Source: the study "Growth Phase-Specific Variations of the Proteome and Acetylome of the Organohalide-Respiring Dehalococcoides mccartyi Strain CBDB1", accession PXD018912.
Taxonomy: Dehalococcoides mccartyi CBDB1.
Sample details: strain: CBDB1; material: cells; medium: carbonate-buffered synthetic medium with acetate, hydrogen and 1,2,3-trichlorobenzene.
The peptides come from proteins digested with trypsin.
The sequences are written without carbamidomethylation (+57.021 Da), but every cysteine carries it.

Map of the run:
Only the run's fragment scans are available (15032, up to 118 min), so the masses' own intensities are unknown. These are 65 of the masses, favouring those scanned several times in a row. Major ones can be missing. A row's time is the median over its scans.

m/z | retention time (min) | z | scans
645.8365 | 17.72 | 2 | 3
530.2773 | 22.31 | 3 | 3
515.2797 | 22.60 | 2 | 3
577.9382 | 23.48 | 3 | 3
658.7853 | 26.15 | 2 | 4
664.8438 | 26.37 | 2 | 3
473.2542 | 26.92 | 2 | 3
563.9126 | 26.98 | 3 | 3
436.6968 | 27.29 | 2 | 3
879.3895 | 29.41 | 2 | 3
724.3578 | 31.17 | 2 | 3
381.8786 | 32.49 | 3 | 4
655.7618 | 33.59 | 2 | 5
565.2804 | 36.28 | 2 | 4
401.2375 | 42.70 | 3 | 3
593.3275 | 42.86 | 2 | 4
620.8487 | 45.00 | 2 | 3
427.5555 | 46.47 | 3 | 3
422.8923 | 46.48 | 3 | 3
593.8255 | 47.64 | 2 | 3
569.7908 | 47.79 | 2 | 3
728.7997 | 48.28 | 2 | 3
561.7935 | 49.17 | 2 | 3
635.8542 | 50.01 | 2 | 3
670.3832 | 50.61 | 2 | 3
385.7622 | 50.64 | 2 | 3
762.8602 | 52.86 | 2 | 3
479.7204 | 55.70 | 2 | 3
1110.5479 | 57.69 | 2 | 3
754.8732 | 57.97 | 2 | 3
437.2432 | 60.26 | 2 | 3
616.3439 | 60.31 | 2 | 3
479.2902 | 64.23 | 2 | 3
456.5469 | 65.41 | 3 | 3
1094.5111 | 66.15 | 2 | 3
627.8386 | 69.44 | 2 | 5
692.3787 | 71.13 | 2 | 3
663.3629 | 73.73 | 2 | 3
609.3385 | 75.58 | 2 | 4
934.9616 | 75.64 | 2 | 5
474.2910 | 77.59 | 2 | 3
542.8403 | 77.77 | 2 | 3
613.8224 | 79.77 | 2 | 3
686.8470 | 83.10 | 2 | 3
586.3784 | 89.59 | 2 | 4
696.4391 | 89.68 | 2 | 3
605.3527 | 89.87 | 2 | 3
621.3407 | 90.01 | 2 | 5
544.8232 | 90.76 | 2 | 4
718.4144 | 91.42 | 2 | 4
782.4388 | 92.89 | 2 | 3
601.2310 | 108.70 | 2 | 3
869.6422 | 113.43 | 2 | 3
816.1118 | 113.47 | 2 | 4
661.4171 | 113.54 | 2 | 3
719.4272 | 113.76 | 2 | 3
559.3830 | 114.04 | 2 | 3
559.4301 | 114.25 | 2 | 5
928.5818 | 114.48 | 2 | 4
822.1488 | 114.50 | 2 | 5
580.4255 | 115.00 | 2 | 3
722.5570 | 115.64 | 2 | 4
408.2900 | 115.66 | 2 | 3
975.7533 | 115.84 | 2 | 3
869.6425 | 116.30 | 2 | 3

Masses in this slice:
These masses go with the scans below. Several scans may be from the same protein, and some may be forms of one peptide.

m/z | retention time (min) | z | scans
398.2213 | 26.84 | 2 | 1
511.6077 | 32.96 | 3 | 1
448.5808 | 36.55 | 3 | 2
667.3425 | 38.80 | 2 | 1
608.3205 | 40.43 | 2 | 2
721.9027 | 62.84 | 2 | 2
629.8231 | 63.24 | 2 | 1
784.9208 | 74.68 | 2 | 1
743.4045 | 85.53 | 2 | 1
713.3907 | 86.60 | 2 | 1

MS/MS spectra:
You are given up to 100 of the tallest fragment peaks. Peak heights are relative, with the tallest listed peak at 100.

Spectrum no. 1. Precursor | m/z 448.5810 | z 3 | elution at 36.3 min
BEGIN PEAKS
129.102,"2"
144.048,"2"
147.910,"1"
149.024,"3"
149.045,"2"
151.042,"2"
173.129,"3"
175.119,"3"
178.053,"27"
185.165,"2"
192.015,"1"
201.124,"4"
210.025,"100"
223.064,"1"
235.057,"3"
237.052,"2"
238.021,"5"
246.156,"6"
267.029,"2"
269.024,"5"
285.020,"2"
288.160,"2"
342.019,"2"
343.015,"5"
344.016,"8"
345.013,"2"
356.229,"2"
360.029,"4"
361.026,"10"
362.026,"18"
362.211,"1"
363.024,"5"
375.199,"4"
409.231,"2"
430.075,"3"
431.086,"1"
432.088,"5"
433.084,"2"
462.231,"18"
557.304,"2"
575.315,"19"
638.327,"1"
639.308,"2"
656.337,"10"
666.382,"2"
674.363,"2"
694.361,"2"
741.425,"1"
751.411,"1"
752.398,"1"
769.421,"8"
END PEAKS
Proposed peptides:
1) KVQQDGILSEAR | firm
Protein: Small ribosomal subunit protein bS21 (rpsU, Q3ZZ95)
Fragment annotation: y1 (175.119), y2 (246.156), y3 (375.199), y4 (462.231), y5 (575.315), y5++ (288.160), b3 (356.229), b6 (656.337), b7 (769.421), y5-H2O (557.304), b6-H2O (638.327), b6-NH3 (639.308), b7-H2O (751.411), b7-NH3 (752.398), a7 (741.425)

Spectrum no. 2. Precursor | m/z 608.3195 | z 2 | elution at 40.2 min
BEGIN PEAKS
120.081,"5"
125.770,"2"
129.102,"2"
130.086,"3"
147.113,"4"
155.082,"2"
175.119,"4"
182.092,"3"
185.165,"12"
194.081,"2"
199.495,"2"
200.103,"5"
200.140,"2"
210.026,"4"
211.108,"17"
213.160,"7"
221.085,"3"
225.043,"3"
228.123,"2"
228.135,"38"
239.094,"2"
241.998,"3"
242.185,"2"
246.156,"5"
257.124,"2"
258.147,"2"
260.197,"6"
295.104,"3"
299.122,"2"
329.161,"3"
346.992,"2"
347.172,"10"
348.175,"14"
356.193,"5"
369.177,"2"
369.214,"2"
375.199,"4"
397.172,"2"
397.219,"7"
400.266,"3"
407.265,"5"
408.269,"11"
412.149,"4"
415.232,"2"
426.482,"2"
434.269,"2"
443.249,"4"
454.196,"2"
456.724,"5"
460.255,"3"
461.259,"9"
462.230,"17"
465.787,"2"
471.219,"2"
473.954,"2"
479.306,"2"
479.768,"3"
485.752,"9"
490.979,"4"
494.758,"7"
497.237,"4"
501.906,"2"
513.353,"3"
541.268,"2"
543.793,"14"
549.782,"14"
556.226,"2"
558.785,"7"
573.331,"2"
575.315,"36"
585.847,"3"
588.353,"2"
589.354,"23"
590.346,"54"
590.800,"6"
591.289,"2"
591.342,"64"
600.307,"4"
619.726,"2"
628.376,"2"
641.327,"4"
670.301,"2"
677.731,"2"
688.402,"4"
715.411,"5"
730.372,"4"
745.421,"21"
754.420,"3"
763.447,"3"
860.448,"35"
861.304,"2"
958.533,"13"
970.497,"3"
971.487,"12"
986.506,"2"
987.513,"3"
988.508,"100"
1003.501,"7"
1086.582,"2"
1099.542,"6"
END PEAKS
Relative to scan 1, this peptide measures about 128.10 Da lighter. Shared peaks include that scan's y1, y2, y3, y4 and y5. Moved by the same mass: that scan's b3 to 228.135 (b2 here), b7 to 641.327 (b6 here).
Proposed peptides:
1) VQQDGILSEAR | firm
Protein: Small ribosomal subunit protein bS21 (rpsU, Q3ZZ95)
Fragment annotation: y1 (175.119), y2 (246.156), y3 (375.199), y4 (462.230), y5 (575.315), y6 (688.402), y7 (745.421), y8 (860.448), y9 (988.508), y9++ (494.758), y10++ (558.785), b2 (228.135), b3 (356.193), b4 (471.219), b6 (641.327), y9-NH3 (971.487), y9-H2O++ (485.752), y10-NH3 (1099.542), y10-H2O++ (549.782), b2-NH3 (211.108), b4-NH3 (454.196), a2 (200.140), internal QQ (257.124), internal ILSE (443.249)

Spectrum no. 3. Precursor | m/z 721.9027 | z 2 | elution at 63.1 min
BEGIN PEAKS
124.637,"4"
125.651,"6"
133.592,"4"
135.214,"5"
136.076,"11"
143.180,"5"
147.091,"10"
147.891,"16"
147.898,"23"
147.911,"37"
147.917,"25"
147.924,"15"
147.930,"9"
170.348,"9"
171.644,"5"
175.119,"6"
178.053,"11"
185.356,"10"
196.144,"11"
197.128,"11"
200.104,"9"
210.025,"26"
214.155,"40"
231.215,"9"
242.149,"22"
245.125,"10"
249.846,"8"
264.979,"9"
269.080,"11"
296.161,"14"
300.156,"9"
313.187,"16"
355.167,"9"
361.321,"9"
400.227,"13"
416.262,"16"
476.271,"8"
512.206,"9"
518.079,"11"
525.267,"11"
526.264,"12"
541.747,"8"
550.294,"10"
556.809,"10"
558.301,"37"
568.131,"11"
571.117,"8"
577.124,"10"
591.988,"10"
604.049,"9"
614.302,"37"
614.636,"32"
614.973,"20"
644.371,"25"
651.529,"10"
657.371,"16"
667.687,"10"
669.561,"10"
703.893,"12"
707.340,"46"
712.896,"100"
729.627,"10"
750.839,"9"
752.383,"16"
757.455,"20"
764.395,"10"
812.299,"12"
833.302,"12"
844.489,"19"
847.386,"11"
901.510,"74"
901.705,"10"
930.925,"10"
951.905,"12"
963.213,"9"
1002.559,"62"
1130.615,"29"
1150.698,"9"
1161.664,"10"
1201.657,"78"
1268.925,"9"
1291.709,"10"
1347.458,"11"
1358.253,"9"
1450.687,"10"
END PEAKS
Proposed peptides:
1) QIAQTGSILDAAVR | firm
Protein: Hypothetical periplasmic protein (cbdbA1106, A0A916NZK7)
Fragment annotation: y1 (175.119), y4 (416.262), y6 (644.371), y7 (757.455), y8 (844.489), y9 (901.510), y10 (1002.559), y11 (1130.615), y12 (1201.657), b2 (242.149), b3 (313.187), y11-H2O++ (556.809), b3-NH3 (296.161), b5-NH3 (525.267), a2 (214.155), parent-H2O++ (712.896), internal LDA (300.156)

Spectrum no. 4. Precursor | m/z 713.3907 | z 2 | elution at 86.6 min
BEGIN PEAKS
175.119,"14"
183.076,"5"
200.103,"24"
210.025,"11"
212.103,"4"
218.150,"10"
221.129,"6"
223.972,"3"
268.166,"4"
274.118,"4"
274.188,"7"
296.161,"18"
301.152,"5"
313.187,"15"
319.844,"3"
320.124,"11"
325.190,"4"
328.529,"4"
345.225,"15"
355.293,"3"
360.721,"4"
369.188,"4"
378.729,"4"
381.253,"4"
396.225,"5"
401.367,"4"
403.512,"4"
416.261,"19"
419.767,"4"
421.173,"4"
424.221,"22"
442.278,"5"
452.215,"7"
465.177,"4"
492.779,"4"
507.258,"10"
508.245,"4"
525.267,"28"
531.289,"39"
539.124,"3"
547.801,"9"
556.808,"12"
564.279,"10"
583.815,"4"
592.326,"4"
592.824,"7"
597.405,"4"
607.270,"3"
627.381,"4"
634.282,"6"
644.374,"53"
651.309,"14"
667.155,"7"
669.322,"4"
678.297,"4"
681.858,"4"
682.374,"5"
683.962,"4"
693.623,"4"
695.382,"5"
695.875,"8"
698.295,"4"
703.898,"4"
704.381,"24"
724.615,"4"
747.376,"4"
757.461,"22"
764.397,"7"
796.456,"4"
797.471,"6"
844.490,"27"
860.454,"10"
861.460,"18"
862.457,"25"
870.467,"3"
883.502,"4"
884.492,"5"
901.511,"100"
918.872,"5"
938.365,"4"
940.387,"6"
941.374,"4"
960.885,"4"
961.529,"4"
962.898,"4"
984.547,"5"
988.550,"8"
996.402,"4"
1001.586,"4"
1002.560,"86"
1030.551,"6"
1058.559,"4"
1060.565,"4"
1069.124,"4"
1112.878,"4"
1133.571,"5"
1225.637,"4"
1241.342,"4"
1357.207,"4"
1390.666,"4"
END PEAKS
Relative to scan 3, the neutral mass is about 17.02 Da lighter. Recurring here: that scan's y1, y4, y6, y7, y8, y9 and y10. Shifted by that mass: scan 3's b3 to 296.161.
Proposed peptides:
1) [-17.0265]-QIAQTGSILDAAVR | firm
Protein: Hypothetical periplasmic protein (cbdbA1106, A0A916NZK7)
Fragment annotation: y1 (175.119), y2 (274.188), y3 (345.225), y4 (416.261), y5 (531.289), y6 (644.374), y7 (757.461), y8 (844.490), y9 (901.511), y10 (1002.560), b3 (296.161), b4 (424.221), b5 (525.267), b7 (669.322), y9-H2O (883.502), y9-NH3 (884.492), y10-H2O (984.547), y10-H2O++ (492.779), y11-H2O++ (556.808), y12-H2O++ (592.326), y12-NH3++ (592.824), b5-H2O (507.258), b5-NH3 (508.245), b6-H2O (564.279), b7-H2O (651.309), b8-H2O (764.397), a3 (268.166), a4 (396.225), parent-H2O++ (704.381), internal AQ (200.103), internal AQT (301.152), internal IAQ (313.187)

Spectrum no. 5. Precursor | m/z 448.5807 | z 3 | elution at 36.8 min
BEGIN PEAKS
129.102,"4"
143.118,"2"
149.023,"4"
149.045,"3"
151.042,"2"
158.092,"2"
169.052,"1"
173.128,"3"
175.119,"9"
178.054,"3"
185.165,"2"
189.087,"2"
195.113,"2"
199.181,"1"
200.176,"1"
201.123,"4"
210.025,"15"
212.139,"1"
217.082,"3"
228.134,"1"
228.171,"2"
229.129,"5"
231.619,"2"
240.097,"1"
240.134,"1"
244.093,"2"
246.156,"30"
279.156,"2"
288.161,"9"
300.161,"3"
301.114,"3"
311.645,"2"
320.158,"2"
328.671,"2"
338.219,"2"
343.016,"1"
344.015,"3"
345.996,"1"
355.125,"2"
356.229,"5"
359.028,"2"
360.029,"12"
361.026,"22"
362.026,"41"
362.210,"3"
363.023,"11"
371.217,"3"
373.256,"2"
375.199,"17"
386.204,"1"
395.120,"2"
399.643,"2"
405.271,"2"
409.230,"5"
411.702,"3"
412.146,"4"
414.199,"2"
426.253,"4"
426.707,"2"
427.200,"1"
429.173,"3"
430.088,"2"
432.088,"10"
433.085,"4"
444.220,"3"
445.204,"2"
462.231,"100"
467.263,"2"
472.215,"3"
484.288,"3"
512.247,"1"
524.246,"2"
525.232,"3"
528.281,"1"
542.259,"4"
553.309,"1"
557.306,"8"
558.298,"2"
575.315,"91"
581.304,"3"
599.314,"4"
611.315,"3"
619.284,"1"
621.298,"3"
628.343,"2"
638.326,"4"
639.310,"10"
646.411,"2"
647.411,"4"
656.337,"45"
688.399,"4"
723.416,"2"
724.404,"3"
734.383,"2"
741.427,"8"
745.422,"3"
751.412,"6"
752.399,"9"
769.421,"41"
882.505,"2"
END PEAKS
The same precursor as scan 1. The peaks in common include that scan's b6, b7, y1, y2, y3, y4, y5 and y5++.
Proposed peptides:
1) KVQQDGILSEAR | firm
Protein: Small ribosomal subunit protein bS21 (rpsU, Q3ZZ95)
Fragment annotation: y1 (175.119), y2 (246.156), y3 (375.199), y4 (462.231), y4++ (231.619), y5 (575.315), y5++ (288.161), y6 (688.399), y7 (745.422), b2 (228.171), b3 (356.229), b4 (484.288), b5 (599.314), b5++ (300.161), b6 (656.337), b6++ (328.671), b7 (769.421), b8 (882.505), y1-NH3 (158.092), y2-NH3 (229.129), y4-H2O (444.220), y4-NH3 (445.204), y5-H2O (557.306), y5-H2O++ (279.156), b3-H2O (338.219), b4-NH3 (467.263), b5-H2O (581.304), b6-H2O (638.326), b6-NH3 (639.310), b6-NH3++ (320.158), b7-H2O (751.412), b7-NH3 (752.399), a2 (200.176), a6 (628.343), a7 (741.427), internal LS-CO (173.128), internal SE-CO (189.087), internal LS (201.123), internal SE (217.082), internal VQ (228.134), internal QD (244.093), internal QDG (301.114), internal QDGI (414.199), internal QQDG (429.173)

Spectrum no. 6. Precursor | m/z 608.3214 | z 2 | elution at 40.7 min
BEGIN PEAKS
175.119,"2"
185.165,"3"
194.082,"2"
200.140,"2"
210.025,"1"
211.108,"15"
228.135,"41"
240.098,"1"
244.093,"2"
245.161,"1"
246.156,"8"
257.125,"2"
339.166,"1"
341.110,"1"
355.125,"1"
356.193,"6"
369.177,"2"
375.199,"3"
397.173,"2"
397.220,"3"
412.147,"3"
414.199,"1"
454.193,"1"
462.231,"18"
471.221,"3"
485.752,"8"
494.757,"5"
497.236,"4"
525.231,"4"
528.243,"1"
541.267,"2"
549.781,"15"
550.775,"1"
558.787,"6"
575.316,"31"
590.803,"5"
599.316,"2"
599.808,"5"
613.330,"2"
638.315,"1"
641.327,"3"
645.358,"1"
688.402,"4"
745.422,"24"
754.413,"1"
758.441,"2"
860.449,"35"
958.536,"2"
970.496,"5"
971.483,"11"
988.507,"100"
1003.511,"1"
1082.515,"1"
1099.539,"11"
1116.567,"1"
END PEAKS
Same precursor as scan 2. Recurring here: scan 2's y4, y5, y6, y7, y8, y9, y9++ and y10++.
Proposed peptides:
1) VQQDGILSEAR | firm
Protein: Small ribosomal subunit protein bS21 (rpsU, Q3ZZ95)
Fragment annotation: y1 (175.119), y2 (246.156), y3 (375.199), y4 (462.231), y5 (575.316), y6 (688.402), y7 (745.422), y8 (860.449), y9 (988.507), y9++ (494.757), y10 (1116.567), y10++ (558.787), b2 (228.135), b3 (356.193), b4 (471.221), b5 (528.243), b6 (641.327), b7 (754.413), y9-NH3 (971.483), y9-H2O++ (485.752), y10-NH3 (1099.539), y10-H2O++ (549.781), b2-NH3 (211.108), b3-NH3 (339.166), b4-NH3 (454.193), a2 (200.140), a6 (613.330), parent-H2O++ (599.316), parent-NH3++ (599.808), internal QD (244.093), internal QQ (257.125), internal QDGI (414.199)

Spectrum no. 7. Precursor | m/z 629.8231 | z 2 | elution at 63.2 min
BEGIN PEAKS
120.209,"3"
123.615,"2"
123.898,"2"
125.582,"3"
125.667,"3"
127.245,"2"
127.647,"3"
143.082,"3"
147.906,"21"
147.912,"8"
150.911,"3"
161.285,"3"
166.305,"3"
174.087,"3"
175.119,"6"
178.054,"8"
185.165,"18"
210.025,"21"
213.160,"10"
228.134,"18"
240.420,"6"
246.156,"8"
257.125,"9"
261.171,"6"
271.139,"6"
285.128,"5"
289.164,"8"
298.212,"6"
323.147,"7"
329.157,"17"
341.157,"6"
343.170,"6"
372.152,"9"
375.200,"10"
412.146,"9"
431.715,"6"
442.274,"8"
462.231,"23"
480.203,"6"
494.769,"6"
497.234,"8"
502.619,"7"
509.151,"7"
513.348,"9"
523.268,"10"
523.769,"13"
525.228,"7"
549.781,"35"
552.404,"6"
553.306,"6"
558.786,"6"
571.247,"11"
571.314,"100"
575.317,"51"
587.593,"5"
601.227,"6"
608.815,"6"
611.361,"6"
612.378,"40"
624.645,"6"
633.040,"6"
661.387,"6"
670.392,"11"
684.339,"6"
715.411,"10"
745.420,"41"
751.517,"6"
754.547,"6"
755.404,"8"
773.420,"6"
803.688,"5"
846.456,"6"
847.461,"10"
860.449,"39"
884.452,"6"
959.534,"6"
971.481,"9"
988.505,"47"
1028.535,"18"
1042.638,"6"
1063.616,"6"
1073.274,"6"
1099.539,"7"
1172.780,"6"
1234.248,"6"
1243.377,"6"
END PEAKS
Compared with scan 6, this peptide measures about 43.00 Da heavier. Recurring here: that scan's y2, y3, y4, y5, y7, y8, y9 and y10++. Moved by the same mass: scan 6's b2 to 271.139, b5 to 571.247, b6 to 684.339.
Proposed peptides:
1) [+43.0058]-VQQDGILSEAR | good
Protein: Small ribosomal subunit protein bS21 (rpsU, Q3ZZ95)
Fragment annotation: y1 (175.119), y2 (246.156), y3 (375.200), y4 (462.231), y5 (575.317), y7 (745.420), y8 (860.449), y9 (988.505), y10++ (558.786), b1 (143.082), b2 (271.139), b5 (571.247), b6 (684.339), b8 (884.452), y6-H2O (670.392), y9-NH3 (971.481), y10-NH3 (1099.539), y10-H2O++ (549.781), internal QQD (372.152)

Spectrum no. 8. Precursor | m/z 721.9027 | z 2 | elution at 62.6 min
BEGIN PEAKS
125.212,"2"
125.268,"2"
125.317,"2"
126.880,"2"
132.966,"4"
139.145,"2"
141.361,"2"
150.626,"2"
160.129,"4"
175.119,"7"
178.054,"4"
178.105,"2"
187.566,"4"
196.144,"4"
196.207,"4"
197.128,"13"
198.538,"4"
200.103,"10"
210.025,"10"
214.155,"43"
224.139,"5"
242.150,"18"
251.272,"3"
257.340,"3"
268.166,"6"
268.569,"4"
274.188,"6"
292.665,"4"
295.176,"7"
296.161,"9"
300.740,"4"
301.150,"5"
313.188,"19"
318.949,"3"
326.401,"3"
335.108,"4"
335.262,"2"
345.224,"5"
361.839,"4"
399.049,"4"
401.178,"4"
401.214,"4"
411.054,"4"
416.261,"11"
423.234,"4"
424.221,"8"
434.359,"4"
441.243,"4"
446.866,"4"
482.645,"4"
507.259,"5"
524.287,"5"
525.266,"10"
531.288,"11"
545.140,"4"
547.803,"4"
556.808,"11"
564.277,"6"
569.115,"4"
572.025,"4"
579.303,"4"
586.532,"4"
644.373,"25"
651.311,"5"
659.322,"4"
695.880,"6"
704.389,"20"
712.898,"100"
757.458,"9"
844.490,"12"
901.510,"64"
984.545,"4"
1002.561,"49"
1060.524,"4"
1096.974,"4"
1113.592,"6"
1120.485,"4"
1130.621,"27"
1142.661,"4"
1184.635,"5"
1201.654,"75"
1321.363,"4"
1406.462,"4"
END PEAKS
The same precursor as scan 3. The peaks in common include scan 3's y4, y6, y7, y8, y9, y10, y11 and y12.
Proposed peptides:
1) QIAQTGSILDAAVR | firm
Protein: Hypothetical periplasmic protein (cbdbA1106, A0A916NZK7)
Fragment annotation: y1 (175.119), y2 (274.188), y3 (345.224), y4 (416.261), y5 (531.288), y6 (644.373), y7 (757.458), y8 (844.490), y9 (901.510), y10 (1002.561), y11 (1130.621), y12 (1201.654), b2 (242.150), b3 (313.188), b4 (441.243), y10-H2O (984.545), y11-NH3 (1113.592), y11-H2O++ (556.808), y12-NH3 (1184.635), b2-H2O (224.139), b3-H2O (295.176), b3-NH3 (296.161), b4-H2O (423.234), b4-NH3 (424.221), b5-H2O (524.287), b5-NH3 (525.266), a2 (214.155), parent-H2O++ (712.898), internal AQ (200.103), internal AQT (301.150)

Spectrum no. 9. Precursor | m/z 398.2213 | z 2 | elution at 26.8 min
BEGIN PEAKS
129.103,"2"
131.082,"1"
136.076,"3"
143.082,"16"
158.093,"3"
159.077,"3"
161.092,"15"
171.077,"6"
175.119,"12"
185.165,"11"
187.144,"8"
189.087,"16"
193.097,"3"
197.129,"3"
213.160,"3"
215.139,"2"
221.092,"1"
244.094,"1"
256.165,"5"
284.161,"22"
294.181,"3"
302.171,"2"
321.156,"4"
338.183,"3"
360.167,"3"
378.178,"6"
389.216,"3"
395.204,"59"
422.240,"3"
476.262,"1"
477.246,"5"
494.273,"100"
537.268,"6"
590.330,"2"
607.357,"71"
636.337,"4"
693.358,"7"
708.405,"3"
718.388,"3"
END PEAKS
Proposed peptides:
1) STIVGYR | firm
Protein: Hypothetical periplasmic protein (cbdbA1106, A0A916NZK7)
Fragment annotation: y1 (175.119), y2 (338.183), y3 (395.204), y4 (494.273), y5 (607.357), y6 (708.405), b2 (189.087), b3 (302.171), y1-NH3 (158.093), y2-NH3 (321.156), y3-NH3 (378.178), y4-H2O (476.262), y4-NH3 (477.246), y5-NH3 (590.330), b2-H2O (171.077), b3-H2O (284.161), a2 (161.092), parent-H2O++ (389.216), internal IV-CO (185.165), internal TI-CO (187.144), internal GY-CO (193.097), internal TI-H2O (197.129), internal IV (213.160), internal TI (215.139), internal GY (221.092), Imm-Y (136.076)

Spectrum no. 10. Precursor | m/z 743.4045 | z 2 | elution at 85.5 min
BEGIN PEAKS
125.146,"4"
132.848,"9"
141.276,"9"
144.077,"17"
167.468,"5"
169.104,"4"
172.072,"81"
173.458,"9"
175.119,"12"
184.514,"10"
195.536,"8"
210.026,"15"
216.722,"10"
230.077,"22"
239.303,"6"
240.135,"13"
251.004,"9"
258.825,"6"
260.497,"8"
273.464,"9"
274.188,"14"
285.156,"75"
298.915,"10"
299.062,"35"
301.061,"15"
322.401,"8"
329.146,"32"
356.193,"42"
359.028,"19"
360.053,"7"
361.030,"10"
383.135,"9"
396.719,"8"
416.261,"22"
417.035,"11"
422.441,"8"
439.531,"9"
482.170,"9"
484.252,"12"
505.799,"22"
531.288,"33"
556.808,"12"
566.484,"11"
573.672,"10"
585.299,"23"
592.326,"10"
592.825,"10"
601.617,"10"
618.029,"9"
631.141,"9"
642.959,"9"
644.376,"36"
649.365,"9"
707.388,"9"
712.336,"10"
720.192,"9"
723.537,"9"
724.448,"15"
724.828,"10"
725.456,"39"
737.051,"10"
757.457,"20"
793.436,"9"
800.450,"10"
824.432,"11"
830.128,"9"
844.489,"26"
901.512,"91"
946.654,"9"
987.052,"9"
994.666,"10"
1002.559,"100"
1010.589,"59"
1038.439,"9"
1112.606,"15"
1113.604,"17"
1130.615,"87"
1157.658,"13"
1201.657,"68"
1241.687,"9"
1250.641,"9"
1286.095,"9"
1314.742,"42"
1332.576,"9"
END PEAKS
Compared with scan 3, the neutral mass is about 43.00 Da heavier. Recurring here: that scan's y4, y6, y7, y8, y9, y10, y11 and y12. Shifted by that mass: scan 3's b2 to 285.156, b3 to 356.193.
Proposed peptides:
1) [+43.0058]-QIAQTGSILDAAVR | good
Protein: Hypothetical periplasmic protein (cbdbA1106, A0A916NZK7)
Fragment annotation: y1 (175.119), y2 (274.188), y4 (416.261), y5 (531.288), y6 (644.376), y7 (757.457), y8 (844.489), y9 (901.512), y10 (1002.559), y11 (1130.615), y12 (1201.657), y13 (1314.742), b1 (172.072), b2 (285.156), b3 (356.193), b4 (484.252), b5 (585.299), y11-H2O (1112.606), y11-H2O++ (556.808), y12-H2O++ (592.326), y13-NH3++ (649.365), b8-H2O (824.432), a1 (144.077), y12-H2O++ iso1 (592.825), y11-H2O iso1 (1113.604)

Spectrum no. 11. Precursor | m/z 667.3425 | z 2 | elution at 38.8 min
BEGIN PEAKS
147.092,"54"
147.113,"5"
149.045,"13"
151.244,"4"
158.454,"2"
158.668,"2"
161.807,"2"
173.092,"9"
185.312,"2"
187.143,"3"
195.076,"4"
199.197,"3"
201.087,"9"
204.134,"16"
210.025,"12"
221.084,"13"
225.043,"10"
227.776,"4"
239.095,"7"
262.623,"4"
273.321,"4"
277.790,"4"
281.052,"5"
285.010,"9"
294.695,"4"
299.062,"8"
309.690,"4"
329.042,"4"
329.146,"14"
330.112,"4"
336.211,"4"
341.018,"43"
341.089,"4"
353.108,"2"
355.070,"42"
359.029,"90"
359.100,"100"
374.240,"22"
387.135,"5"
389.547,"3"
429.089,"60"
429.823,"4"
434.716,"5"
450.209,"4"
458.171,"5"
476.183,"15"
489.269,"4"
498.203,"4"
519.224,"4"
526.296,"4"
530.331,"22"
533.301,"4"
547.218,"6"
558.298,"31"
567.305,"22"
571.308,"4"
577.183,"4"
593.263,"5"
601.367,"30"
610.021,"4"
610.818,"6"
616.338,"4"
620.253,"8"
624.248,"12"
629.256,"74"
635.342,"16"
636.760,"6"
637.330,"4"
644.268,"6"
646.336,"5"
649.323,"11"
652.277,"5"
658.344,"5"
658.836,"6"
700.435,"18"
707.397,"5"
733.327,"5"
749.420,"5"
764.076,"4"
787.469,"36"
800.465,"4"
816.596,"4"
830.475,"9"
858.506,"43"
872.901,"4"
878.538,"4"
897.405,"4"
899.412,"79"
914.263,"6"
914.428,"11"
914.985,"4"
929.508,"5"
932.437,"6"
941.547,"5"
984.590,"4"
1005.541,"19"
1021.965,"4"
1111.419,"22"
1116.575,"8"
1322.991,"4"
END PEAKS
Proposed peptides:
1) AEQM[+15.9949]ASVAGVGLGK | firm
Protein: Hypothetical periplasmic protein (cbdbA1106, A0A916NZK7)
Fragment annotation: y1 (147.113), y2 (204.134), y4 (374.240), y6 (530.331), y7 (601.367), y8 (700.435), y9 (787.469), y10 (858.506), y11 (1005.541), y12++ (567.305), b2 (201.087), b3 (329.146), b4 (476.183), b5 (547.218), b7 (733.327), y11-CH4SO (941.547), y12-NH3 (1116.575), y12-H2O++ (558.298), b4-H2O (458.171), a2 (173.092), a5 (519.224), parent-CH4SO++ (635.342), parent-H2O++ (658.344), parent-NH3++ (658.836)

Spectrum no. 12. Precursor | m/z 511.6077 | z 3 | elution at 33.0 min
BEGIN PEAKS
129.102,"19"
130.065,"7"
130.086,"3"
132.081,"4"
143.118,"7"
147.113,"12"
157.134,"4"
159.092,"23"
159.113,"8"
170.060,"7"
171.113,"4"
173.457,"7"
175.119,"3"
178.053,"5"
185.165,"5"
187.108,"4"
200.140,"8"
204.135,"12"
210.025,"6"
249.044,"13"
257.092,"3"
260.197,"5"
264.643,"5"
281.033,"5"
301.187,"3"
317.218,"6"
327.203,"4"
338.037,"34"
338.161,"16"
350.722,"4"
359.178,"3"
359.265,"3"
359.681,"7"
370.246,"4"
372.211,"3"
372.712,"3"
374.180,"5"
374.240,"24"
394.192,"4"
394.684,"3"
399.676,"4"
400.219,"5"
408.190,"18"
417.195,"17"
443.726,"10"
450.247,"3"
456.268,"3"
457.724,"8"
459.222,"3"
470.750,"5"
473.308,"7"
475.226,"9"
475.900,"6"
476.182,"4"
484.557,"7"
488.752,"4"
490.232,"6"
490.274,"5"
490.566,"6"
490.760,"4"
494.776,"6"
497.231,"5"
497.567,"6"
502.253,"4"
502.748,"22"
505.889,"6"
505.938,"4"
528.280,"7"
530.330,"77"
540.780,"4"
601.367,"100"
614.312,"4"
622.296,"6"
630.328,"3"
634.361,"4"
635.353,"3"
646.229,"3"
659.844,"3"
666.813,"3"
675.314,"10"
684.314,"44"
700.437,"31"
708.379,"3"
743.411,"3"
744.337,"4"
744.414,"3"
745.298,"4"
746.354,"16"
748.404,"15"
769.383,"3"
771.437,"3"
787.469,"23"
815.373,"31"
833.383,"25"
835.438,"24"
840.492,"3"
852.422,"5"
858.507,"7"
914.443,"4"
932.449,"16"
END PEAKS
Against scan 11, this peptide measures about 199.13 Da heavier. Shared peaks include that scan's y1, y2, y4, y6, y7, y8, y9 and y10. Moved by the same mass: scan 11's b2 to 400.219 (b4 here), b3 to 528.280 (b5 here), b4 to 675.314 (b6 here), b5 to 746.354 (b7 here), b7 to 932.449 (b9 here).
Proposed peptides:
1) AKAEQM[+15.9949]ASVAGVGLGK | firm
Protein: Hypothetical periplasmic protein (cbdbA1106, A0A916NZK7)
Fragment annotation: y1 (147.113), y2 (204.135), y3 (317.218), y3++ (159.113), y4 (374.240), y5 (473.308), y6 (530.330), y7 (601.367), y7++ (301.187), y8 (700.437), y8++ (350.722), y9 (787.469), y10 (858.507), b2 (200.140), b4 (400.219), b5 (528.280), b5++ (264.643), b6 (675.314), b6++ (338.161), b7 (746.354), b8 (833.383), b8++ (417.195), b9 (932.449), b10++ (502.253), y1-H2O (129.102), y1-NH3 (130.086), y2-NH3 (187.108), y10-H2O (840.492), b8-CH4SO (769.383), b8-H2O (815.373), b8-H2O++ (408.190), b9-H2O (914.443), b9-H2O++ (457.724), parent-CH4SO+++ (490.274), parent-NH3+++ (505.938), internal VA-CO (143.118), internal VA (171.113), internal VAGV (327.203), internal AEQM[+15.9949] (476.182)

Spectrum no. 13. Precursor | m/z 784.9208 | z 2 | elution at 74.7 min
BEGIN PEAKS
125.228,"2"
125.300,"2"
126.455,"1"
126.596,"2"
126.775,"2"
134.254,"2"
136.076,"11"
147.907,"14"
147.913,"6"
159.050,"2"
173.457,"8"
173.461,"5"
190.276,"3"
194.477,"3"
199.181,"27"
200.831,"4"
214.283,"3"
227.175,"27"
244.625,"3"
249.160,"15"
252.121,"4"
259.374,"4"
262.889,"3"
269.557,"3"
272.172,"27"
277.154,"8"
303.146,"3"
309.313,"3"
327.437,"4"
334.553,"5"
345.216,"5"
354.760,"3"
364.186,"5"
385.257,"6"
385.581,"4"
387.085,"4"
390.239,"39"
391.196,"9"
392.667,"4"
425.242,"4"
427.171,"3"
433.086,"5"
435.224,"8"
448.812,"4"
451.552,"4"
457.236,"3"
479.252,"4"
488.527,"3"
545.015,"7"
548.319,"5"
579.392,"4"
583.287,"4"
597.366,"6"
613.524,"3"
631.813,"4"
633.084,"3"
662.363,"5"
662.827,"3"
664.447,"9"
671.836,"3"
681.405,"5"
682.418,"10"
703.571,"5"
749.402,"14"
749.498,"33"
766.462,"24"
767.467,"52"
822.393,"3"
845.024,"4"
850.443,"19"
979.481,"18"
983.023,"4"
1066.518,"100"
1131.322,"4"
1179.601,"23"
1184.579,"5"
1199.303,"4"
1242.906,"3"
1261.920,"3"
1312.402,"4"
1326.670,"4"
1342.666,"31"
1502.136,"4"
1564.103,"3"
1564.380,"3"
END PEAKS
Proposed peptides:
1) LIYISETSNYIPR | firm
Protein: Hypothetical periplasmic protein (cbdbA1106, A0A916NZK7)
Fragment annotation: y2 (272.172), y3 (385.257), y4 (548.319), y5 (662.363), y6 (749.402), y7 (850.443), y8 (979.481), y9 (1066.518), y10 (1179.601), y11 (1342.666), y11++ (671.836), b2 (227.175), b3 (390.239), b10 (1184.579), y11-H2O++ (662.827), a2 (199.181), internal IY-CO (249.160), internal IY (277.154), internal YIS (364.186), internal NYI (391.196), Imm-Y (136.076)

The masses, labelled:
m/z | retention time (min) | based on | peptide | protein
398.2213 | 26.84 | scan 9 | STIVGYR | Hypothetical periplasmic protein (A0A916NZK7)
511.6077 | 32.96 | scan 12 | AKAEQM[+15.9949]ASVAGVGLGK | Hypothetical periplasmic protein (A0A916NZK7)
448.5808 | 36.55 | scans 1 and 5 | KVQQDGILSEAR | rpsU
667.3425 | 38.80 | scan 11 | AEQM[+15.9949]ASVAGVGLGK | Hypothetical periplasmic protein (A0A916NZK7)
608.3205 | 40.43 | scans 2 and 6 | VQQDGILSEAR | rpsU
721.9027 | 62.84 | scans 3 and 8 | QIAQTGSILDAAVR | Hypothetical periplasmic protein (A0A916NZK7)
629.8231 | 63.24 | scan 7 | [+43.0058]-VQQDGILSEAR | rpsU
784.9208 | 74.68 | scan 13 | LIYISETSNYIPR | Hypothetical periplasmic protein (A0A916NZK7)
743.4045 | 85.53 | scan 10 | [+43.0058]-QIAQTGSILDAAVR | Hypothetical periplasmic protein (A0A916NZK7)
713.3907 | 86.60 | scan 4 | [-17.0265]-QIAQTGSILDAAVR | Hypothetical periplasmic protein (A0A916NZK7)

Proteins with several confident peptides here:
- Scans 1, 2, 5, 6 and 7: 2 peptides of Small ribosomal subunit protein bS21 (rpsU, Q3ZZ95). These scans cover residues 22-33 of its 64 residues.
- Scans 3, 4, 8, 9, 10, 11, 12 and 13: 5 peptides of Hypothetical periplasmic protein (cbdbA1106, A0A916NZK7). These scans cover residues 124-130, 141-154 and 189-217 of its 254 residues.